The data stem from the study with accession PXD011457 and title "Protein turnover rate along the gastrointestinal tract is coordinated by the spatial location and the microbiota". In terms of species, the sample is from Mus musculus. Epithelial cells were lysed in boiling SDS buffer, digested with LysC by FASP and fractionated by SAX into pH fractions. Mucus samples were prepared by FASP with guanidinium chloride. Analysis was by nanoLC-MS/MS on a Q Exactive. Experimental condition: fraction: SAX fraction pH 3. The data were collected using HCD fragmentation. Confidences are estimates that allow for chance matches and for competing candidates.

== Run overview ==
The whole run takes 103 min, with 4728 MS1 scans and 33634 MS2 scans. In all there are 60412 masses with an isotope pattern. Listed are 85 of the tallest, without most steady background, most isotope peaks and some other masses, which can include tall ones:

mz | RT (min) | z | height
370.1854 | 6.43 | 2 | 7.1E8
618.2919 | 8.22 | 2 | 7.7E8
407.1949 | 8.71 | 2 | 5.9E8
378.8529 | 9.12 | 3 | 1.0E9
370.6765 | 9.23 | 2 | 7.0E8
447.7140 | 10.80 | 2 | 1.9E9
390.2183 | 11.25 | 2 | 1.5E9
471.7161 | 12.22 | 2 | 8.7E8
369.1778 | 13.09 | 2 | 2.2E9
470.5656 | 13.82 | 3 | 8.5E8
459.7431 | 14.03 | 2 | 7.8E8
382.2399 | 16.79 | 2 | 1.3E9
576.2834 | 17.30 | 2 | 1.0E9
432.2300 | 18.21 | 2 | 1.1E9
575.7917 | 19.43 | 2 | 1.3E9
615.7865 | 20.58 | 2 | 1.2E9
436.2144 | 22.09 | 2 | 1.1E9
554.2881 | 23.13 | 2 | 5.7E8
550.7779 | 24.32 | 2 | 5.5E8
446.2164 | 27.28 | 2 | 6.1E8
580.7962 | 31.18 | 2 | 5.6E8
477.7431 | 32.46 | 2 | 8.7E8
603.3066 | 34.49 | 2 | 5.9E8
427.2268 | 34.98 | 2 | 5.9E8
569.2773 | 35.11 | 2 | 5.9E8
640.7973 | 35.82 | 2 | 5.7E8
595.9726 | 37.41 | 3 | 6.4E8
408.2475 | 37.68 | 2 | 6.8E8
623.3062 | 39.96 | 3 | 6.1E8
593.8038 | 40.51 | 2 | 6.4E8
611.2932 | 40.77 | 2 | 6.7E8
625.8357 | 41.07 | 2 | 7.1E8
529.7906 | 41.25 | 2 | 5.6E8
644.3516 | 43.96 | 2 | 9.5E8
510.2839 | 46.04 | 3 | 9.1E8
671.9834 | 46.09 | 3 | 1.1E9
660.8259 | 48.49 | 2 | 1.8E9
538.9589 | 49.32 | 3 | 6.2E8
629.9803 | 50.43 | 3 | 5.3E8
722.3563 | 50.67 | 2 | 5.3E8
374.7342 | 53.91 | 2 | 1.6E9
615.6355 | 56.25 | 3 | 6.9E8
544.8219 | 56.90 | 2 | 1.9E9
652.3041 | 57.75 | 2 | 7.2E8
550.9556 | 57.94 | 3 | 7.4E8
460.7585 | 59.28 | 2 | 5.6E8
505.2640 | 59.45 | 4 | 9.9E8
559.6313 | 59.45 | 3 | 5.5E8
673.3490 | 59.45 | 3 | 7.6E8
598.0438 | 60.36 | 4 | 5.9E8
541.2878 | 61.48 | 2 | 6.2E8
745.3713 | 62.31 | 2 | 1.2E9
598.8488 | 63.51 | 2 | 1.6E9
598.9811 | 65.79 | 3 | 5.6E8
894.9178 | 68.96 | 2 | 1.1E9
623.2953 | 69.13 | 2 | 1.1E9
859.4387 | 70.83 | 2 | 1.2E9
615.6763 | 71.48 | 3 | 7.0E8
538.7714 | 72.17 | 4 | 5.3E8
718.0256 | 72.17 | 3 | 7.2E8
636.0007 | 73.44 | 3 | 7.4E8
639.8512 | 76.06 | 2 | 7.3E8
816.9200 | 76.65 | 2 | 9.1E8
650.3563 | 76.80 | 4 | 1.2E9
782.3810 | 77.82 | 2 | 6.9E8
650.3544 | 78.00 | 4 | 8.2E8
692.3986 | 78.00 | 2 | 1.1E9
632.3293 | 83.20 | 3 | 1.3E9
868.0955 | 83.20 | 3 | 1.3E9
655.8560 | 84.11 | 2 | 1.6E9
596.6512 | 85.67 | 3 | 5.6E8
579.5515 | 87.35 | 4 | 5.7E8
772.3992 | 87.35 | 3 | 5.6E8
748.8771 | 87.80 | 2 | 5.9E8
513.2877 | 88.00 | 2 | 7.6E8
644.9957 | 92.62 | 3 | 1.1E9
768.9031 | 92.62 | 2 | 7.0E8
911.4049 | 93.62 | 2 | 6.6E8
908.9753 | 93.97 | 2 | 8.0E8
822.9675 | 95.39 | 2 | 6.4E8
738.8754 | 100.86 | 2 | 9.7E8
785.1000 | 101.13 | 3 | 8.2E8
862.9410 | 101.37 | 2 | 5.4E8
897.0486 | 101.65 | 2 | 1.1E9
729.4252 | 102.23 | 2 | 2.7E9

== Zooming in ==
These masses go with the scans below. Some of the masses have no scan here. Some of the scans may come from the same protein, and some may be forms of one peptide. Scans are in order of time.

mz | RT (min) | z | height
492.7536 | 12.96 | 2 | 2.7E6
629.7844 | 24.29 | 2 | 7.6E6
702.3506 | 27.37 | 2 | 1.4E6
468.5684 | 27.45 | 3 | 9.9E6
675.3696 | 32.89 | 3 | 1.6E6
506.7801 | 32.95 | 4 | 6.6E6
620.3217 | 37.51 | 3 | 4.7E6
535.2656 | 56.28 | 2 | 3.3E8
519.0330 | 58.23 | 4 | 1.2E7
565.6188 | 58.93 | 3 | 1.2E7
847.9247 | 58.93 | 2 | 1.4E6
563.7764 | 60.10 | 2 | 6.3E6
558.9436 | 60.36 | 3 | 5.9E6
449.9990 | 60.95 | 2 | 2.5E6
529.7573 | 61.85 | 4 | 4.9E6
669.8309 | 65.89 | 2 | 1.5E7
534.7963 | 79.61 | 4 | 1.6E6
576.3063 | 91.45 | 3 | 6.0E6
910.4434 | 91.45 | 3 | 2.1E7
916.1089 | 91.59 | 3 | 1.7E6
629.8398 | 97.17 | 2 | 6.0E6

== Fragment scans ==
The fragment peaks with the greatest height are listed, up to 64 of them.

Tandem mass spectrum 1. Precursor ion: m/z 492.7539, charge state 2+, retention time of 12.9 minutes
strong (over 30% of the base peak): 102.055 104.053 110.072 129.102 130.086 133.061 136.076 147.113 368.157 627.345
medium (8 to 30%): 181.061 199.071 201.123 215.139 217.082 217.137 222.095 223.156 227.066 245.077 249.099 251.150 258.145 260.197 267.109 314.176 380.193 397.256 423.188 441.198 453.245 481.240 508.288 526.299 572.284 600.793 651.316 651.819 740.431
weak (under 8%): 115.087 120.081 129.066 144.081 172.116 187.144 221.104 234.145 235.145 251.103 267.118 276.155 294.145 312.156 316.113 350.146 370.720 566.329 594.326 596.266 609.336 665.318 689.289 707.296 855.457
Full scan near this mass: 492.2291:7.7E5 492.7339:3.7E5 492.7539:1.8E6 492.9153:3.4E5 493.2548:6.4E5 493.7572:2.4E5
Sequence: EDLTEHIK
Assignment confidence: 99%
Competing matches: none
From: Melanoma inhibitory activity protein 2 (Mia2, Q91ZV0)
Fragment ions: y1-H2O = 129.102 | y1-NH3 = 130.086 | y1 = 147.113 | immonium H = 110.072 | int TEH = 368.157 | y5 = 627.345 | a1 = 102.055 | y3 = 397.256 | int LTEH = 481.240 | b2 = 245.077 | int HI = 251.150 | b2-H2O = 227.066 | y2 = 260.197 | a2 = 217.082 | y4 = 526.299 | y6 = 740.431 | int EH = 267.109 | int HI-CO = 223.156 | int EHI = 380.193 | y5^2 = 314.176 | int EH-H2O = 249.099 | b4-H2O = 441.198 | int LT = 215.139 | y4-H2O = 508.288 | y7 = 855.457 | int LT-CO = 187.144 | int TEH-H2O = 350.146 | b6-H2O = 707.296 | y5-H2O = 609.336 | y6^2 = 370.720

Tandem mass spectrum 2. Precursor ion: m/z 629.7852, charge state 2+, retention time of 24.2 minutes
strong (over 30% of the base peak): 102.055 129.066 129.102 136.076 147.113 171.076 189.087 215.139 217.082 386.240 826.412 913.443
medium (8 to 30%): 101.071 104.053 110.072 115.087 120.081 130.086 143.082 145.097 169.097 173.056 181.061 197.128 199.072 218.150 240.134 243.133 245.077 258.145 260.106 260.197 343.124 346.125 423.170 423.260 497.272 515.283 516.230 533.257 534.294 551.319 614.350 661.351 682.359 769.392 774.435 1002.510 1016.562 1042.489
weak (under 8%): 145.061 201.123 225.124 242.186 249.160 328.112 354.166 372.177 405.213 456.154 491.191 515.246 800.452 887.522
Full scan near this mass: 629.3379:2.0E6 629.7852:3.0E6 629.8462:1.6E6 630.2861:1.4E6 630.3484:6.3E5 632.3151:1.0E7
Sequence: TDESGSMQYLK
Assignment confidence: 99%
Competing matches: none
From: Melanoma inhibitory activity protein 2 (Mia2, Q91ZV0)
Fragment ions: b2 = 217.082 | a2 = 189.087 | y1 = 147.113 | y1-H2O = 129.102 | immonium Y = 136.076 | y8 = 913.443 | y7 = 826.412 | immonium E = 102.055 | y1-NH3 = 130.086 | y3 = 423.260 | b2-H2O = 199.072 | y9 = 1042.489 | int DE = 245.077 | y2 = 260.197 | int MQ = 260.106 | immonium Q = 101.071 | y4 = 551.319 | y4-NH3 = 534.294 | immonium M = 104.053 | y5 = 682.359 | int MQY = 423.170 | y6 = 769.392 | b3 = 346.125 | int SG = 145.061 | b3-H2O = 328.112 | y2-H2O = 242.186 | int QYL = 405.213
Probable co-eluting peptide: AAISDSVVEPAAK, 2+, precursor 629.34. Ions: b2 = 143.082 | y2 = 218.150 | y4 = 386.240 | y5 = 515.283 | y6 = 614.350 | y8 = 800.452 | y10 = 1002.510

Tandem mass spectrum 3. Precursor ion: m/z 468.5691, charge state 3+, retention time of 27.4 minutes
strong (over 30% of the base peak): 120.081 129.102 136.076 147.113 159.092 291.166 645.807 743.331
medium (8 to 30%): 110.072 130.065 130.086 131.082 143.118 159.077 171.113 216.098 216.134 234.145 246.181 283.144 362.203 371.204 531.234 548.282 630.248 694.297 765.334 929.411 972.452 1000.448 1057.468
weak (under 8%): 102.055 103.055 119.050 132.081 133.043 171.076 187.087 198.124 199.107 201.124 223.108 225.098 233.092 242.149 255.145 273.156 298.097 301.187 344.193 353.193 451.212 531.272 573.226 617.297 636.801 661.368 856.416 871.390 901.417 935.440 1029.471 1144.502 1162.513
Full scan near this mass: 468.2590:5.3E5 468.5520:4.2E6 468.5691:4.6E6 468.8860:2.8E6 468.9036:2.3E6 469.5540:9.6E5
Sequence: LGGDREDLWAGSK
Assignment confidence: 99%
Competing matches: none
From: Melanoma inhibitory activity protein 2 (Mia2, Q91ZV0)
Fragment ions: y1-H2O = 129.102 | y1 = 147.113 | immonium W = 159.092 | y12^2 = 645.807 | y3 = 291.166 | b7 = 743.331 | y1-NH3 = 130.086 | y4 = 362.203 | y2 = 234.145 | a2 = 143.118 | int AGS = 216.098 | b2 = 171.113 | y2-H2O = 216.134 | y5 = 548.282 | immonium E = 102.055 | y9^2 = 531.272 | y11^2 = 617.297 | y3-H2O = 273.156 | b8 = 856.416 | y6 = 661.368 | y4-H2O = 344.193 | y12-H2O^2 = 636.801
Probable co-eluting peptide: FYSAGLAYC[+57.0215]HSK, 3+, precursor 468.55. Ions: y3 = 371.204 | y4 = 531.234 | y5 = 694.297 | y6 = 765.334 | y8 = 935.440

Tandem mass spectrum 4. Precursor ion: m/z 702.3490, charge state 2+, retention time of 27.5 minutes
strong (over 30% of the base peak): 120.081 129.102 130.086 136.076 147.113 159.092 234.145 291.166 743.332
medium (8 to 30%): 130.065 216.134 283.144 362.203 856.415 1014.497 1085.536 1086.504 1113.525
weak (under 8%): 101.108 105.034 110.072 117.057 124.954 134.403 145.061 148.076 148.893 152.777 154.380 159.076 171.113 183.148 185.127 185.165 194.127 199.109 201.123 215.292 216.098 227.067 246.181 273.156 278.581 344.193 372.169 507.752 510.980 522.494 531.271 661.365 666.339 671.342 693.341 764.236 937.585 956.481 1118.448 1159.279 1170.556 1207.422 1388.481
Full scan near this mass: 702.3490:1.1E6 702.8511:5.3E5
The same neutral mass as scan 3, in a different charge state and at about the same time. Recurring here: that scan's b7, b8, y1, y2, y3, y4, y6 and y9^2.
Sequence: LGGDREDLWAGSK
Assignment confidence: 99%
Competing matches: none
From: Melanoma inhibitory activity protein 2 (Mia2, Q91ZV0)
Fragment ions: y1-H2O = 129.102 | y1 = 147.113 | b7 = 743.332 | immonium W = 159.092 | y3 = 291.166 | y1-NH3 = 130.086 | y2 = 234.145 | b8 = 856.415 | y4 = 362.203 | a10 = 1085.536 | b10 = 1113.525 | y2-H2O = 216.134 | p-H2O^2 = 693.341 | y9^2 = 531.271 | b11 = 1170.556 | y3-H2O = 273.156 | y4-H2O = 344.193 | y6 = 661.365 | b7^2 = 372.169 | int AGS = 216.098 | immonium K = 101.108 | int GS = 145.061 | b2 = 171.113

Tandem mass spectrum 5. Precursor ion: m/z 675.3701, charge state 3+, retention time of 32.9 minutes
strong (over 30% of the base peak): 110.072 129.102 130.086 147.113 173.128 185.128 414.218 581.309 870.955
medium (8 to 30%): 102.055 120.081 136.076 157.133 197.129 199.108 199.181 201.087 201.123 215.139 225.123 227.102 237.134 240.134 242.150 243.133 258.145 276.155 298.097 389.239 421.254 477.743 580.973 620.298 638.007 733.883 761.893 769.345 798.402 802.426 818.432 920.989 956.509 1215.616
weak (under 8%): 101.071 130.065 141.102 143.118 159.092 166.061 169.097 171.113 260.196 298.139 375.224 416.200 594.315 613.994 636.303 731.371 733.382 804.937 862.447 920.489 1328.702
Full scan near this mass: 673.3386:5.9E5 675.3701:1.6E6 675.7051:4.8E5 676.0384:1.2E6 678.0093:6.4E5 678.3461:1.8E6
Sequence: IAVHC[+57.0215]TVRGAKAEEILEK
Assignment confidence: 90%
Competing matches: none
From: Large ribosomal subunit protein uL5 (Rpl11, Q9CXW4)
Fragment ions: y1-H2O = 129.102 | immonium H = 110.072 | y1 = 147.113 | b2 = 185.128 | y1-NH3 = 130.086 | y15^2 = 870.955 | y15^3 13C = 581.309 | y2-H2O = 258.145 | a2 = 157.133 | y14^2 = 802.426 | y15^3 = 580.973 | y3 = 389.239 | y2 = 276.155 | immonium E = 102.055 | b15^2 = 818.432 | b14^2 = 761.893 | y16^2 13C = 920.989 | b4 = 421.254 | y16^2 = 920.489 | y16^3 = 613.994 | y15-NH3^2 = 862.447

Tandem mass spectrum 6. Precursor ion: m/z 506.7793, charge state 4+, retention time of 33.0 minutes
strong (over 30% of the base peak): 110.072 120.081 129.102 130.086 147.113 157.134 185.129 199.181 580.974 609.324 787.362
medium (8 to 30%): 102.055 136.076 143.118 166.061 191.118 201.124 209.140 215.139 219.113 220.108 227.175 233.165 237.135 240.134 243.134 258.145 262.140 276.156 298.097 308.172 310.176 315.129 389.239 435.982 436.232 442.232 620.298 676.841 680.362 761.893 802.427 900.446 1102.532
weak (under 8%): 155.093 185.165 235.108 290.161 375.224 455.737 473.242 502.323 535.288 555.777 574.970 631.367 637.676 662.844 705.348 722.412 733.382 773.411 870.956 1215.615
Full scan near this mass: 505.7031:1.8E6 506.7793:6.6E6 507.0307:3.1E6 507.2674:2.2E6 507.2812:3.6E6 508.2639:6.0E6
Same neutral mass as scan 5, at another charge and at about the same time. The peaks in common include scan 5's b2, b14^2, y1, y2, y3, y14^2, y15^2 and y15^3.
Sequence: IAVHC[+57.0215]TVRGAKAEEILEK
Assignment confidence: 99%
Competing matches: none
From: Large ribosomal subunit protein uL5 (Rpl11, Q9CXW4)
Fragment ions: immonium H = 110.072 | y1-H2O = 129.102 | y1 = 147.113 | y1-NH3 = 130.086 | y15^3 = 580.974 | a2 = 157.134 | b2 = 185.129 | y14^2 = 802.427 | y2-H2O = 258.145 | y2 = 276.156 | immonium E = 102.055 | y3 = 389.239 | y15^4 13C = 436.232 | y15^4 = 435.982 | int AVH = 308.172 | b14^2 = 761.893 | y4 = 502.323 | y14^3 = 535.288 | y13^2 = 722.412 | y15^2 = 870.956 | y5 = 631.367 | y17^3 = 637.676

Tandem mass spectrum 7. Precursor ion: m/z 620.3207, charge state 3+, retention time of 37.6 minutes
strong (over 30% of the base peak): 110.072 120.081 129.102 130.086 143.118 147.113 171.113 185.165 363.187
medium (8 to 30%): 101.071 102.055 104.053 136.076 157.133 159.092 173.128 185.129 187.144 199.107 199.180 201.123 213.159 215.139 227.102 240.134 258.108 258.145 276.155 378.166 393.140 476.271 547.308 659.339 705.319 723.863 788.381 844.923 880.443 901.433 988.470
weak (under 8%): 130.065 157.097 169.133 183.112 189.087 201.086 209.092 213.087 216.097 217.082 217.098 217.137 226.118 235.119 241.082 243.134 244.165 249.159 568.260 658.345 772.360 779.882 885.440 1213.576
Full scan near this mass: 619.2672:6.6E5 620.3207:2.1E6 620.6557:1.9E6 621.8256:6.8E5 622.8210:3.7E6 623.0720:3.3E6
Sequence: VALEESRAQAEQALSEK
Assignment confidence: 99%
Competing matches: none
From: Melanoma inhibitory activity protein 2 (Mia2, Q91ZV0)
Fragment ions: y1-H2O = 129.102 | y1 = 147.113 | a2 = 143.118 | b2 = 171.113 | y1-NH3 = 130.086 | y3 = 363.187 | immonium Q = 101.071 | y2-H2O = 258.145 | y16^2 = 880.443 | y14^2 = 788.381 | y15^2 = 844.923 | y2 = 276.155 | immonium E = 102.055 | y13^2 = 723.863 | y4 = 476.271 | y12^2 = 659.339 | y5 = 547.308 | y6-NH3 = 658.345

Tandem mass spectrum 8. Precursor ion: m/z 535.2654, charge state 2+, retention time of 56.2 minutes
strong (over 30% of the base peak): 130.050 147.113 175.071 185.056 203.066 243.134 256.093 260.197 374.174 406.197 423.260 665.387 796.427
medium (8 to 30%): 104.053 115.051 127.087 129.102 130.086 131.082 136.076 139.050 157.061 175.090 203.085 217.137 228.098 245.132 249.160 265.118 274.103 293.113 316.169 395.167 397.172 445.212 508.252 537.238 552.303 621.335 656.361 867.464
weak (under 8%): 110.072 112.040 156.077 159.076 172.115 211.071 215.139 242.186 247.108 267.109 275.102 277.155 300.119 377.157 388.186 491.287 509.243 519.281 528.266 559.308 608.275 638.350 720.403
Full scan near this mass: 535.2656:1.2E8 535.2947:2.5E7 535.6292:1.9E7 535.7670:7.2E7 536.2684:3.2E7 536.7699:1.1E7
Sequence: DSAMLEYLK
Assignment confidence: 99%
Competing matches: none
From: Ezrin (Ezr, P26040)
Fragment ions: b2-H2O = 185.056 | a2 = 175.071 | b3-H2O = 256.093 | y5 = 665.387 | y1 = 147.113 | int LE = 243.134 | y2 = 260.197 | y3 = 423.260 | int LEY = 406.197 | b2 = 203.066 | y6 = 796.427 | int MLE = 374.174 | y4 = 552.303 | y1-H2O = 129.102 | immonium M = 104.053 | y1-NH3 = 130.086 | int ML-CO = 217.137 | b3 = 274.103 | int ML = 245.132 | immonium Y = 136.076 | y7 = 867.464 | int AM = 203.085 | int AM-CO = 175.090 | int EY = 293.113 | int YL-CO = 249.160 | int EY-CO = 265.118 | int SA-CO = 131.082 | int AMLE = 445.212 | int MLEY = 537.238 | int AML = 316.169 | int LE-CO = 215.139 | int YL = 277.155 | y2-H2O = 242.186 | int SA = 159.076 | int LEYL = 519.281 | int LEY-H2O = 388.186 | int EY-H2O = 275.102
Probable co-eluting peptide: HEQILVLDPPSDLK, 3+, precursor 535.29. Ions: b2 = 267.109 | b3 = 395.167 | b4 = 508.252 | y5 = 559.308 | b5 = 621.335 | y6 = 656.361 | b6 = 720.403

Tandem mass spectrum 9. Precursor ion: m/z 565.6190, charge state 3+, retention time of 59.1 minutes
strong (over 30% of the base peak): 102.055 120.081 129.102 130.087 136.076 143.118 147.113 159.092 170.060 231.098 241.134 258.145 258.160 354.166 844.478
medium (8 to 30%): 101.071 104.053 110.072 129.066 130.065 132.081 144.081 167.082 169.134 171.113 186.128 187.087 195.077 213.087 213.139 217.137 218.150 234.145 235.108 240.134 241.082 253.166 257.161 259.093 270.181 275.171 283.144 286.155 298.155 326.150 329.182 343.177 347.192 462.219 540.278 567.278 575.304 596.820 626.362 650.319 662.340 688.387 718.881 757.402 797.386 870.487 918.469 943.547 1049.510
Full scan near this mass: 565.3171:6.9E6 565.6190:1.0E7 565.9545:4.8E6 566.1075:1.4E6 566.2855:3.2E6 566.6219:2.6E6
Sequence: EELMLRLQDYEQK
Assignment confidence: 99%
Competing matches: none
From: Ezrin (Ezr, P26040)
Fragment ions: y1-H2O = 129.102 | immonium Y = 136.076 | y1 = 147.113 | y2-NH3 = 258.145 | y1-NH3 = 130.087 | a1 = 102.055 | b3-H2O = 354.166 | a2 = 231.098 | y10^2 = 662.340 | y9^2 = 596.820 | b2-H2O = 241.082 | immonium M = 104.053 | y2-H2O = 257.161 | immonium Q = 101.071 | y4 = 567.278 | b2 = 259.093 | y2 = 275.171 | y8^2 = 540.278 | y11^2 = 718.881

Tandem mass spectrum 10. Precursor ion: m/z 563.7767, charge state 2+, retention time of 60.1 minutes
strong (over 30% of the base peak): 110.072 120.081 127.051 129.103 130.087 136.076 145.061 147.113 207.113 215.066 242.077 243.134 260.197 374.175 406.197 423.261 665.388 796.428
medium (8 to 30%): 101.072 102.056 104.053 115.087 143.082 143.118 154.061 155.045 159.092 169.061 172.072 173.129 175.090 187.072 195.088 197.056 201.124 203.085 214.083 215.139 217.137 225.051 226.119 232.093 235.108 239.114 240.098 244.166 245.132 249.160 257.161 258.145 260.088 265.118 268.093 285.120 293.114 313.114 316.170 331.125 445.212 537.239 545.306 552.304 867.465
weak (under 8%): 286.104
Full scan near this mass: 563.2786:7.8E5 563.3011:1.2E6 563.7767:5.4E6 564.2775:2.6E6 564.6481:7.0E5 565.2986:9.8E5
Compared with scan 8, this peptide measures about 57.02 Da heavier. The peaks in common include that scan's y1, y2, y3, y4, y5, y6 and y7. Shifted by that mass: scan 8's b2 to 260.088, b3 to 331.125.
Sequence: [+57.0215]-DSAMLEYLK
Assignment confidence: 55%
Competing matches: D[+57.0215]SAMLEYLK [15%]; something else [30%]
From: Ezrin (Ezr, P26040), if the peptide is right
Fragment ions, taking the likeliest candidate: y1-H2O = 129.103 | immonium Y = 136.076 | b2-H2O = 242.077 | y1 = 147.113 | y1-NH3 = 130.087 | y3 = 423.261 | y2 = 260.197 | a1 = 145.061 | y5 = 665.388 | int LEY = 406.197 | int MLE = 374.175 | y6 = 796.428 | b3-H2O = 313.114 | y7 = 867.465 | y4 = 552.304 | immonium M = 104.053 | a2 = 232.093 | b2 = 260.088 | int AMLE = 445.212 | b3 = 331.125 | immonium E = 102.056 | int MLEY = 537.239 | int AML = 316.170

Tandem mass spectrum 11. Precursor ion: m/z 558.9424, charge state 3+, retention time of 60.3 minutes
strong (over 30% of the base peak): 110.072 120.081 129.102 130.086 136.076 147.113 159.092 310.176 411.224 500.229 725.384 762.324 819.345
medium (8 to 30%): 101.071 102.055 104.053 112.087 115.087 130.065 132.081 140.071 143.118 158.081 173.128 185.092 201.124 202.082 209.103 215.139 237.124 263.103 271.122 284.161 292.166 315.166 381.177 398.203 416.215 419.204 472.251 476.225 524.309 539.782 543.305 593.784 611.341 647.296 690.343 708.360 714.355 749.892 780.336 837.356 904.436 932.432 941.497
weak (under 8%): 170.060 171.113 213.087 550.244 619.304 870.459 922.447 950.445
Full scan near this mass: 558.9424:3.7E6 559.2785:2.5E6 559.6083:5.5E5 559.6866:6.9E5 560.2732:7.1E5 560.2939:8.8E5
Sequence: ETMRFDGLNSLTYK
Assignment confidence: 99%
Competing matches: none
From: Beta-1,4-galactosyltransferase 1 (B4galt1, P15535)
Fragment ions: immonium F = 120.081 | b7-H2O = 819.345 | y1-H2O = 129.102 | y1 = 147.113 | immonium Y = 136.076 | y1-NH3 = 130.086 | y3 = 411.224 | y2 = 310.176 | b6-H2O = 762.324 | b4-H2O = 500.229 | y6 = 725.384 | immonium M = 104.053 | b7 = 837.356 | y5 = 611.341 | int GL-CO = 143.118 | a1 = 102.055 | y6-NH3 = 708.360 | int SL-CO = 173.128 | y12-NH3^2 = 714.355 | y4 = 524.309 | int LT = 215.139 | b8-H2O = 932.432 | int RFD = 419.204 | b6 = 780.336 | int LNS = 315.166 | int SL = 201.124 | immonium R-NH3 = 112.087 | int RFDG = 476.225 | int NS = 202.082 | int FD = 263.103 | y2-H2O = 292.166 | b5-H2O = 647.296 | int NSLT = 416.215 | b2-H2O = 213.087 | a8 = 922.447 | int MRFD = 550.244 | b8 = 950.445 | int GL = 171.113

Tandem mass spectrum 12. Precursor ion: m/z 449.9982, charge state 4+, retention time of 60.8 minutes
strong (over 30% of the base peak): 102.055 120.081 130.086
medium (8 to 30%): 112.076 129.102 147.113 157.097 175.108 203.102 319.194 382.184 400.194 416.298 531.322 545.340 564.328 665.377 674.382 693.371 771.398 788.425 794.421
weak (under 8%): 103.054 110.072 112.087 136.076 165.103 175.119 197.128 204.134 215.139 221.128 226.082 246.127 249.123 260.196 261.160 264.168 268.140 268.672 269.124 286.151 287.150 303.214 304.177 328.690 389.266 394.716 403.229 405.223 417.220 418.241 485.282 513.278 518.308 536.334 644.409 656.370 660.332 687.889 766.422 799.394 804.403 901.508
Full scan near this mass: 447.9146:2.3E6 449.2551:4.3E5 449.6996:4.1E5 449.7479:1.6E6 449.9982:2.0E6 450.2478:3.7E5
Sequence: TTFRIFEINEERLK selected as M+1
Assignment confidence: 99%
Competing matches: none
From: Melanoma inhibitory activity protein 2 (Mia2, Q91ZV0)
Fragment ions: immonium F = 120.081 | y1-NH3 = 130.086 | immonium E = 102.055 | y6 = 788.425 | y1-H2O = 129.102 | a2 = 175.108 | y5 = 674.382 | y4 = 545.340 | y1 = 147.113 | y6-NH3 = 771.398 | int FRIF = 564.328 | b2 = 203.102 | y3 = 416.298 | int FR = 304.177 | int TF-CO = 221.128 | y5-H2O = 656.370 | int ER-H2O = 268.140 | immonium R-NH3 = 112.087 | y5-H2O^2 = 328.690 | y7 = 901.508 | int ER = 286.151 | y4-H2O^2 = 264.168 | int IF = 261.160 | y2 = 260.196 | int TFRI = 518.308 | int TF = 249.123 | y6^2 = 394.716 | int TFR = 405.223 | b6 = 766.422

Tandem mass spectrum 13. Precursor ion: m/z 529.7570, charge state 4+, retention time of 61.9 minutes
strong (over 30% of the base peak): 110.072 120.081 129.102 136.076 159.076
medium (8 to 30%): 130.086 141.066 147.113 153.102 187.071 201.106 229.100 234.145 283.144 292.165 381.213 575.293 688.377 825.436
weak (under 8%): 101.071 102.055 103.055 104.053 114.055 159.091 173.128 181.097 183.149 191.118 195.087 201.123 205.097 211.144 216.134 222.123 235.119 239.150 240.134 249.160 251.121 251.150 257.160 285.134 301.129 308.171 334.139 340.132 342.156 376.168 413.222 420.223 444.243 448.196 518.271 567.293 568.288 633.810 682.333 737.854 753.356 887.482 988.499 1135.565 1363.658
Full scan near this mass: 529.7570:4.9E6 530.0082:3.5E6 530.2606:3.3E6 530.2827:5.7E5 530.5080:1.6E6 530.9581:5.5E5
Sequence: DAFYKQPMFYHLGHFSK
Assignment confidence: 99%
Competing matches: none
From: Lysosomal acid glucosylceramidase (Gba1, P17439)
Fragment ions: immonium F = 120.081 | y1-H2O = 129.102 | immonium Y = 136.076 | a2 = 159.076 | immonium H = 110.072 | y1 = 147.113 | y1-NH3 = 130.086 | b2 = 187.071 | y5 = 575.293 | y2 = 234.145 | y6 = 688.377 | int YK = 292.165 | int PM = 229.100 | y7 = 825.436 | int PM-CO = 201.106 | y3 = 381.213 | y7^2 = 413.222 | immonium Q = 101.071 | y11^2 = 682.333 | y12-NH3^2 = 737.854 | b3 = 334.139 | b6 = 753.356 | int FYKQ = 567.293 | int PMF = 376.168 | int YKQ = 420.223 | immonium M = 104.053 | int GH = 195.087 | int HL = 251.150 | y9^2 = 568.288 | int HLG = 308.171 | int HF = 285.134 | y2-H2O = 216.134 | y9 = 1135.565 | int FYH = 448.196 | y4 = 518.271 | int GHF = 342.156 | y8 = 988.499 | int YH = 301.129 | y11 = 1363.658 | y10^2 = 633.810 | int KQ = 257.160

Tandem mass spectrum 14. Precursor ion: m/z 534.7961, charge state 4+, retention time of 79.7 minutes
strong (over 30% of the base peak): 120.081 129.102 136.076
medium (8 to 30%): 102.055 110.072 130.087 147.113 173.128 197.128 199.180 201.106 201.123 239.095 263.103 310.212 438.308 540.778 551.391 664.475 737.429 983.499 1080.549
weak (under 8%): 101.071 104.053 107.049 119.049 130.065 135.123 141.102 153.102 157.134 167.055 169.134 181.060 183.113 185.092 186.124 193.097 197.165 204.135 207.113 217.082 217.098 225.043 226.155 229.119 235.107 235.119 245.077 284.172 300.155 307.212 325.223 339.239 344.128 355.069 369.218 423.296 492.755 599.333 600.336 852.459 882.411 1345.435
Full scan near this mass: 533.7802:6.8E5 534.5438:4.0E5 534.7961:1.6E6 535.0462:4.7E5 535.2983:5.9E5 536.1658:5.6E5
Sequence: KPVIIIFDEPMDIRSAYK selected as M+1
Assignment confidence: 99%
Competing matches: none
From: Sickle tail protein (Skt, A2AQ25)
Fragment ions: immonium F = 120.081 | immonium Y = 136.076 | y1-H2O = 129.102 | b5 = 551.391 | y1-NH3 = 130.087 | y1 = 147.113 | y9^2 = 540.778 | b4 = 438.308 | immonium E = 102.055 | int PV = 197.128 | int FD = 263.103 | b6 = 664.475 | y6 = 737.429 | int DI-CO = 201.123 | int PVI = 310.212 | y8 = 983.499 | y9 = 1080.549 | b2 = 226.155 | int DI = 229.119 | b3-H2O = 307.212 | int PMD = 344.128 | y7 = 852.459 | int DE = 245.077 | int AY = 235.107 | int PVII = 423.296 | int DE-CO = 217.082 | int AY-CO = 207.113 | b3 = 325.223 | int PV-CO = 169.134 | immonium M = 104.053 | y6^2 = 369.218

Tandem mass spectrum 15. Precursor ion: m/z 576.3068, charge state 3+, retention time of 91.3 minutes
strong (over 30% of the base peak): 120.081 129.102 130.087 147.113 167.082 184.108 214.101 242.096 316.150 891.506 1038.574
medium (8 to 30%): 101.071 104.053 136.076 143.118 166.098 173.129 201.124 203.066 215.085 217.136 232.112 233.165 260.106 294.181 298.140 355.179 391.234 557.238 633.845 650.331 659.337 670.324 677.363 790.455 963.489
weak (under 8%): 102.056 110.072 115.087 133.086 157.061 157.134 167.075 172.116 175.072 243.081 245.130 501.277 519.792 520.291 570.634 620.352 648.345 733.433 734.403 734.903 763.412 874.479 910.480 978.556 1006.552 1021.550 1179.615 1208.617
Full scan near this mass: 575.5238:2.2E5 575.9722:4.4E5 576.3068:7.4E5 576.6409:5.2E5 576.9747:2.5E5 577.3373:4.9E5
Sequence: QMLSDLFTVRGSPFK selected as M+1
Assignment confidence: 99%
Competing matches: none
From: Protein DOP1B (Dop1b, Q3UHQ6)
Fragment ions: immonium F = 120.081 | y1 = 147.113 | y1-H2O = 129.102 | y1-NH3 = 130.087 | y8 = 891.506 | int LSD = 316.150 | b2-H2O = 242.096 | y9 = 1038.574 | int LS = 201.124 | b5-H2O = 557.238 | a2 = 232.112 | y12^2 = 677.363 | int LS-CO = 173.129 | y3 = 391.234 | int ML-CO = 217.136 | a1 = 101.071 | int LSD-H2O = 298.140 | b12-H2O^2 = 659.337 | y7 = 790.455 | int SD = 203.066 | b3-H2O = 355.179 | y2 = 294.181 | immonium M = 104.053 | b2 = 260.106 | y11^2 = 633.845 | b6-H2O = 670.324 | b2-NH3 = 243.081 | y9^2 13C = 520.291 | y9^2 = 519.792 | int ML = 245.130 | y9-NH3 = 1021.550 | int SD-CO = 175.072 | y8-NH3 = 874.479

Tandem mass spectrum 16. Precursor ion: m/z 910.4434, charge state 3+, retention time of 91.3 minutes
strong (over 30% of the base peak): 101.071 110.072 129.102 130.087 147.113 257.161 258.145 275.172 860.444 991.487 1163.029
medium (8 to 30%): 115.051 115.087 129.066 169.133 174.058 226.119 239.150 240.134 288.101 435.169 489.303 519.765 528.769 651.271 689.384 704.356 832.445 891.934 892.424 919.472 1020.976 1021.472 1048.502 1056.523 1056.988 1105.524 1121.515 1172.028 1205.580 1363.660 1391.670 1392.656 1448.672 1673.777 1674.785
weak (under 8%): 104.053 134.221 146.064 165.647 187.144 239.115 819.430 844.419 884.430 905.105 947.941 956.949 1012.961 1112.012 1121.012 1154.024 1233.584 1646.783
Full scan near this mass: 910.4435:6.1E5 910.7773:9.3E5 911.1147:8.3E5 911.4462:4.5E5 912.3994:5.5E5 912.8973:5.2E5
Sequence: [+42.0106]-MNFLRGVMGGQSAGPQHTEAETIQK
Assignment confidence: 99%
Competing matches: none
From: General vesicular transport factor p115 (Uso1, Q9Z1Z0)
Fragment ions: y2-NH3 = 258.145 | y1-H2O = 129.102 | y2-H2O = 257.161 | y1 = 147.113 | immonium H = 110.072 | b7 = 860.444 | y1-NH3 = 130.087 | immonium Q = 101.071 | b22-NH3^2 = 1163.029 | b8 = 991.487 | y2 = 275.172 | b19^2 13C = 1021.472 | b14 = 1448.672 | y8 = 919.472 | b2 = 288.101 | b21^2 13C = 1121.515 | b16 13C = 1674.785 | y4 = 489.303 | b3 = 435.169 | b1 = 174.058 | a13 = 1363.660 | b16 = 1673.777 | int PQ = 226.119 | b19^2 = 1020.976 | int AG = 129.066 | b10 = 1105.524 | b9 = 1048.502 | y9-H2O^2 = 519.765 | a7 = 832.445 | b5 = 704.356 | y6 = 689.384 | y9^2 = 528.769 | y9 = 1056.523 | b13 = 1391.670 | int GG = 115.051 | b11 = 1233.584 | a1 = 146.064 | b21^2 = 1121.012 | immonium M = 104.053 | b18-NH3^2 = 947.941 | int HT = 239.115 | b21-H2O^2 = 1112.012

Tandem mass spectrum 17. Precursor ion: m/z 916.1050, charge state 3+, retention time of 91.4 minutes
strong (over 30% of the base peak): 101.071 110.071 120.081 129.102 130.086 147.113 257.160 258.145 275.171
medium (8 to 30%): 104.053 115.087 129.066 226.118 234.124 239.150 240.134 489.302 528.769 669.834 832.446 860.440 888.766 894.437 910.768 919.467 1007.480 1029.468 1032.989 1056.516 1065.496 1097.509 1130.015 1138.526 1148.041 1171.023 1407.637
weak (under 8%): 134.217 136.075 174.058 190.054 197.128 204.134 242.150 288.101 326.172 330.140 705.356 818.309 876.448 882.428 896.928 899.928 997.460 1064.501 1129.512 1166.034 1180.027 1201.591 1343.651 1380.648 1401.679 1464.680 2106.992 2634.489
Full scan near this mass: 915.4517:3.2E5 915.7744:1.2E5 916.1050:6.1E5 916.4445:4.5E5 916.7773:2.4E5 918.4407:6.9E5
Sequence: [+43.0058]-M[+15.9949]NFLRGVMGGQSAGPQHTEAETIQK
Assignment confidence: 20%
Competing matches: [+43.0058]-MNFLRGVM[+15.9949]GGQSAGPQHTEAETIQK [15%]; something else [65%]
From: General vesicular transport factor p115 (Uso1, Q9Z1Z0), if the peptide is right
Fragment ions, taking the likeliest candidate: y1-H2O = 129.102 | y2-NH3 = 258.145 | y2-H2O = 257.160 | y1 = 147.113 | immonium H = 110.071 | immonium Q = 101.071 | y2 = 275.171 | y1-NH3 = 130.086 | immonium F = 120.081 | y8 = 919.467 | y4 = 489.302 | immonium M = 104.053 | b21^2 13C = 1130.015 | int PQ = 226.118 | b19^2 = 1029.468 | int AG = 129.066 | y9^2 = 528.769 | y12^2 = 669.834 | b9 = 1065.496 | b22-H2O^2 = 1171.023 | b21^2 = 1129.512 | b22^2 = 1180.027 | int IQ = 242.150 | int GGQS = 330.140 | y13^2 = 705.356

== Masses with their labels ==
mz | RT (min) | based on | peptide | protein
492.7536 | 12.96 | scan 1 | EDLTEHIK | Mia2
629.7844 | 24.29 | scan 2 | TDESGSMQYLK | Mia2
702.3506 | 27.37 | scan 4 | LGGDREDLWAGSK | Mia2
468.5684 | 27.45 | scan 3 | LGGDREDLWAGSK | Mia2
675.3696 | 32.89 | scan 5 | IAVHC[+57.0215]TVRGAKAEEILEK | Rpl11
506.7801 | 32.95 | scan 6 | IAVHC[+57.0215]TVRGAKAEEILEK | Rpl11
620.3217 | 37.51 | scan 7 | VALEESRAQAEQALSEK | Mia2
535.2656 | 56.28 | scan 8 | DSAMLEYLK | Ezr
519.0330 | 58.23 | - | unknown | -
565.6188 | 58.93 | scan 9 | EELMLRLQDYEQK | Ezr
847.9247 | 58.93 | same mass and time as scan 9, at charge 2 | EELMLRLQDYEQK | Ezr
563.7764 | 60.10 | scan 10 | [+57.0215]-DSAMLEYLK (uncertain) | Ezr, if the peptide is right
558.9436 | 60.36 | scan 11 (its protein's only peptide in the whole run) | ETMRFDGLNSLTYK | B4galt1 (rests on one peptide)
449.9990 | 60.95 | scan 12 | TTFRIFEINEERLK selected as M+1 | Mia2
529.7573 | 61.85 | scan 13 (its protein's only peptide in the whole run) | DAFYKQPMFYHLGHFSK | Gba1 (rests on one peptide)
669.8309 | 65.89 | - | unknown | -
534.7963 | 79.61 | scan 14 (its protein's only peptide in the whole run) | KPVIIIFDEPMDIRSAYK selected as M+1 | Skt (rests on one peptide)
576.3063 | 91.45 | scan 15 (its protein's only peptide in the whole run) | QMLSDLFTVRGSPFK selected as M+1 | Dop1b (rests on one peptide)
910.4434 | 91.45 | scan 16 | [+42.0106]-MNFLRGVMGGQSAGPQHTEAETIQK | Uso1
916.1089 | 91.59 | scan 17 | [+43.0058]-M[+15.9949]NFLRGVMGGQSAGPQHTEAETIQK (only a guess) | Uso1, if the peptide is right
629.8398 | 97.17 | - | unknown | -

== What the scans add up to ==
- Scans 1, 2, 3, 4, 7 and 12: 5 peptides of Melanoma inhibitory activity protein 2 (Mia2, Q91ZV0). These scans cover residues 72-84, 444-454, 789-802, 841-857 and 943-950 of its 1396 residues.
- Scans 8 and 9: 2 peptides of Ezrin (Ezr, P26040). These scans cover residues 185-193 and 345-357 of its 586 residues. Scan 10 may belong here too.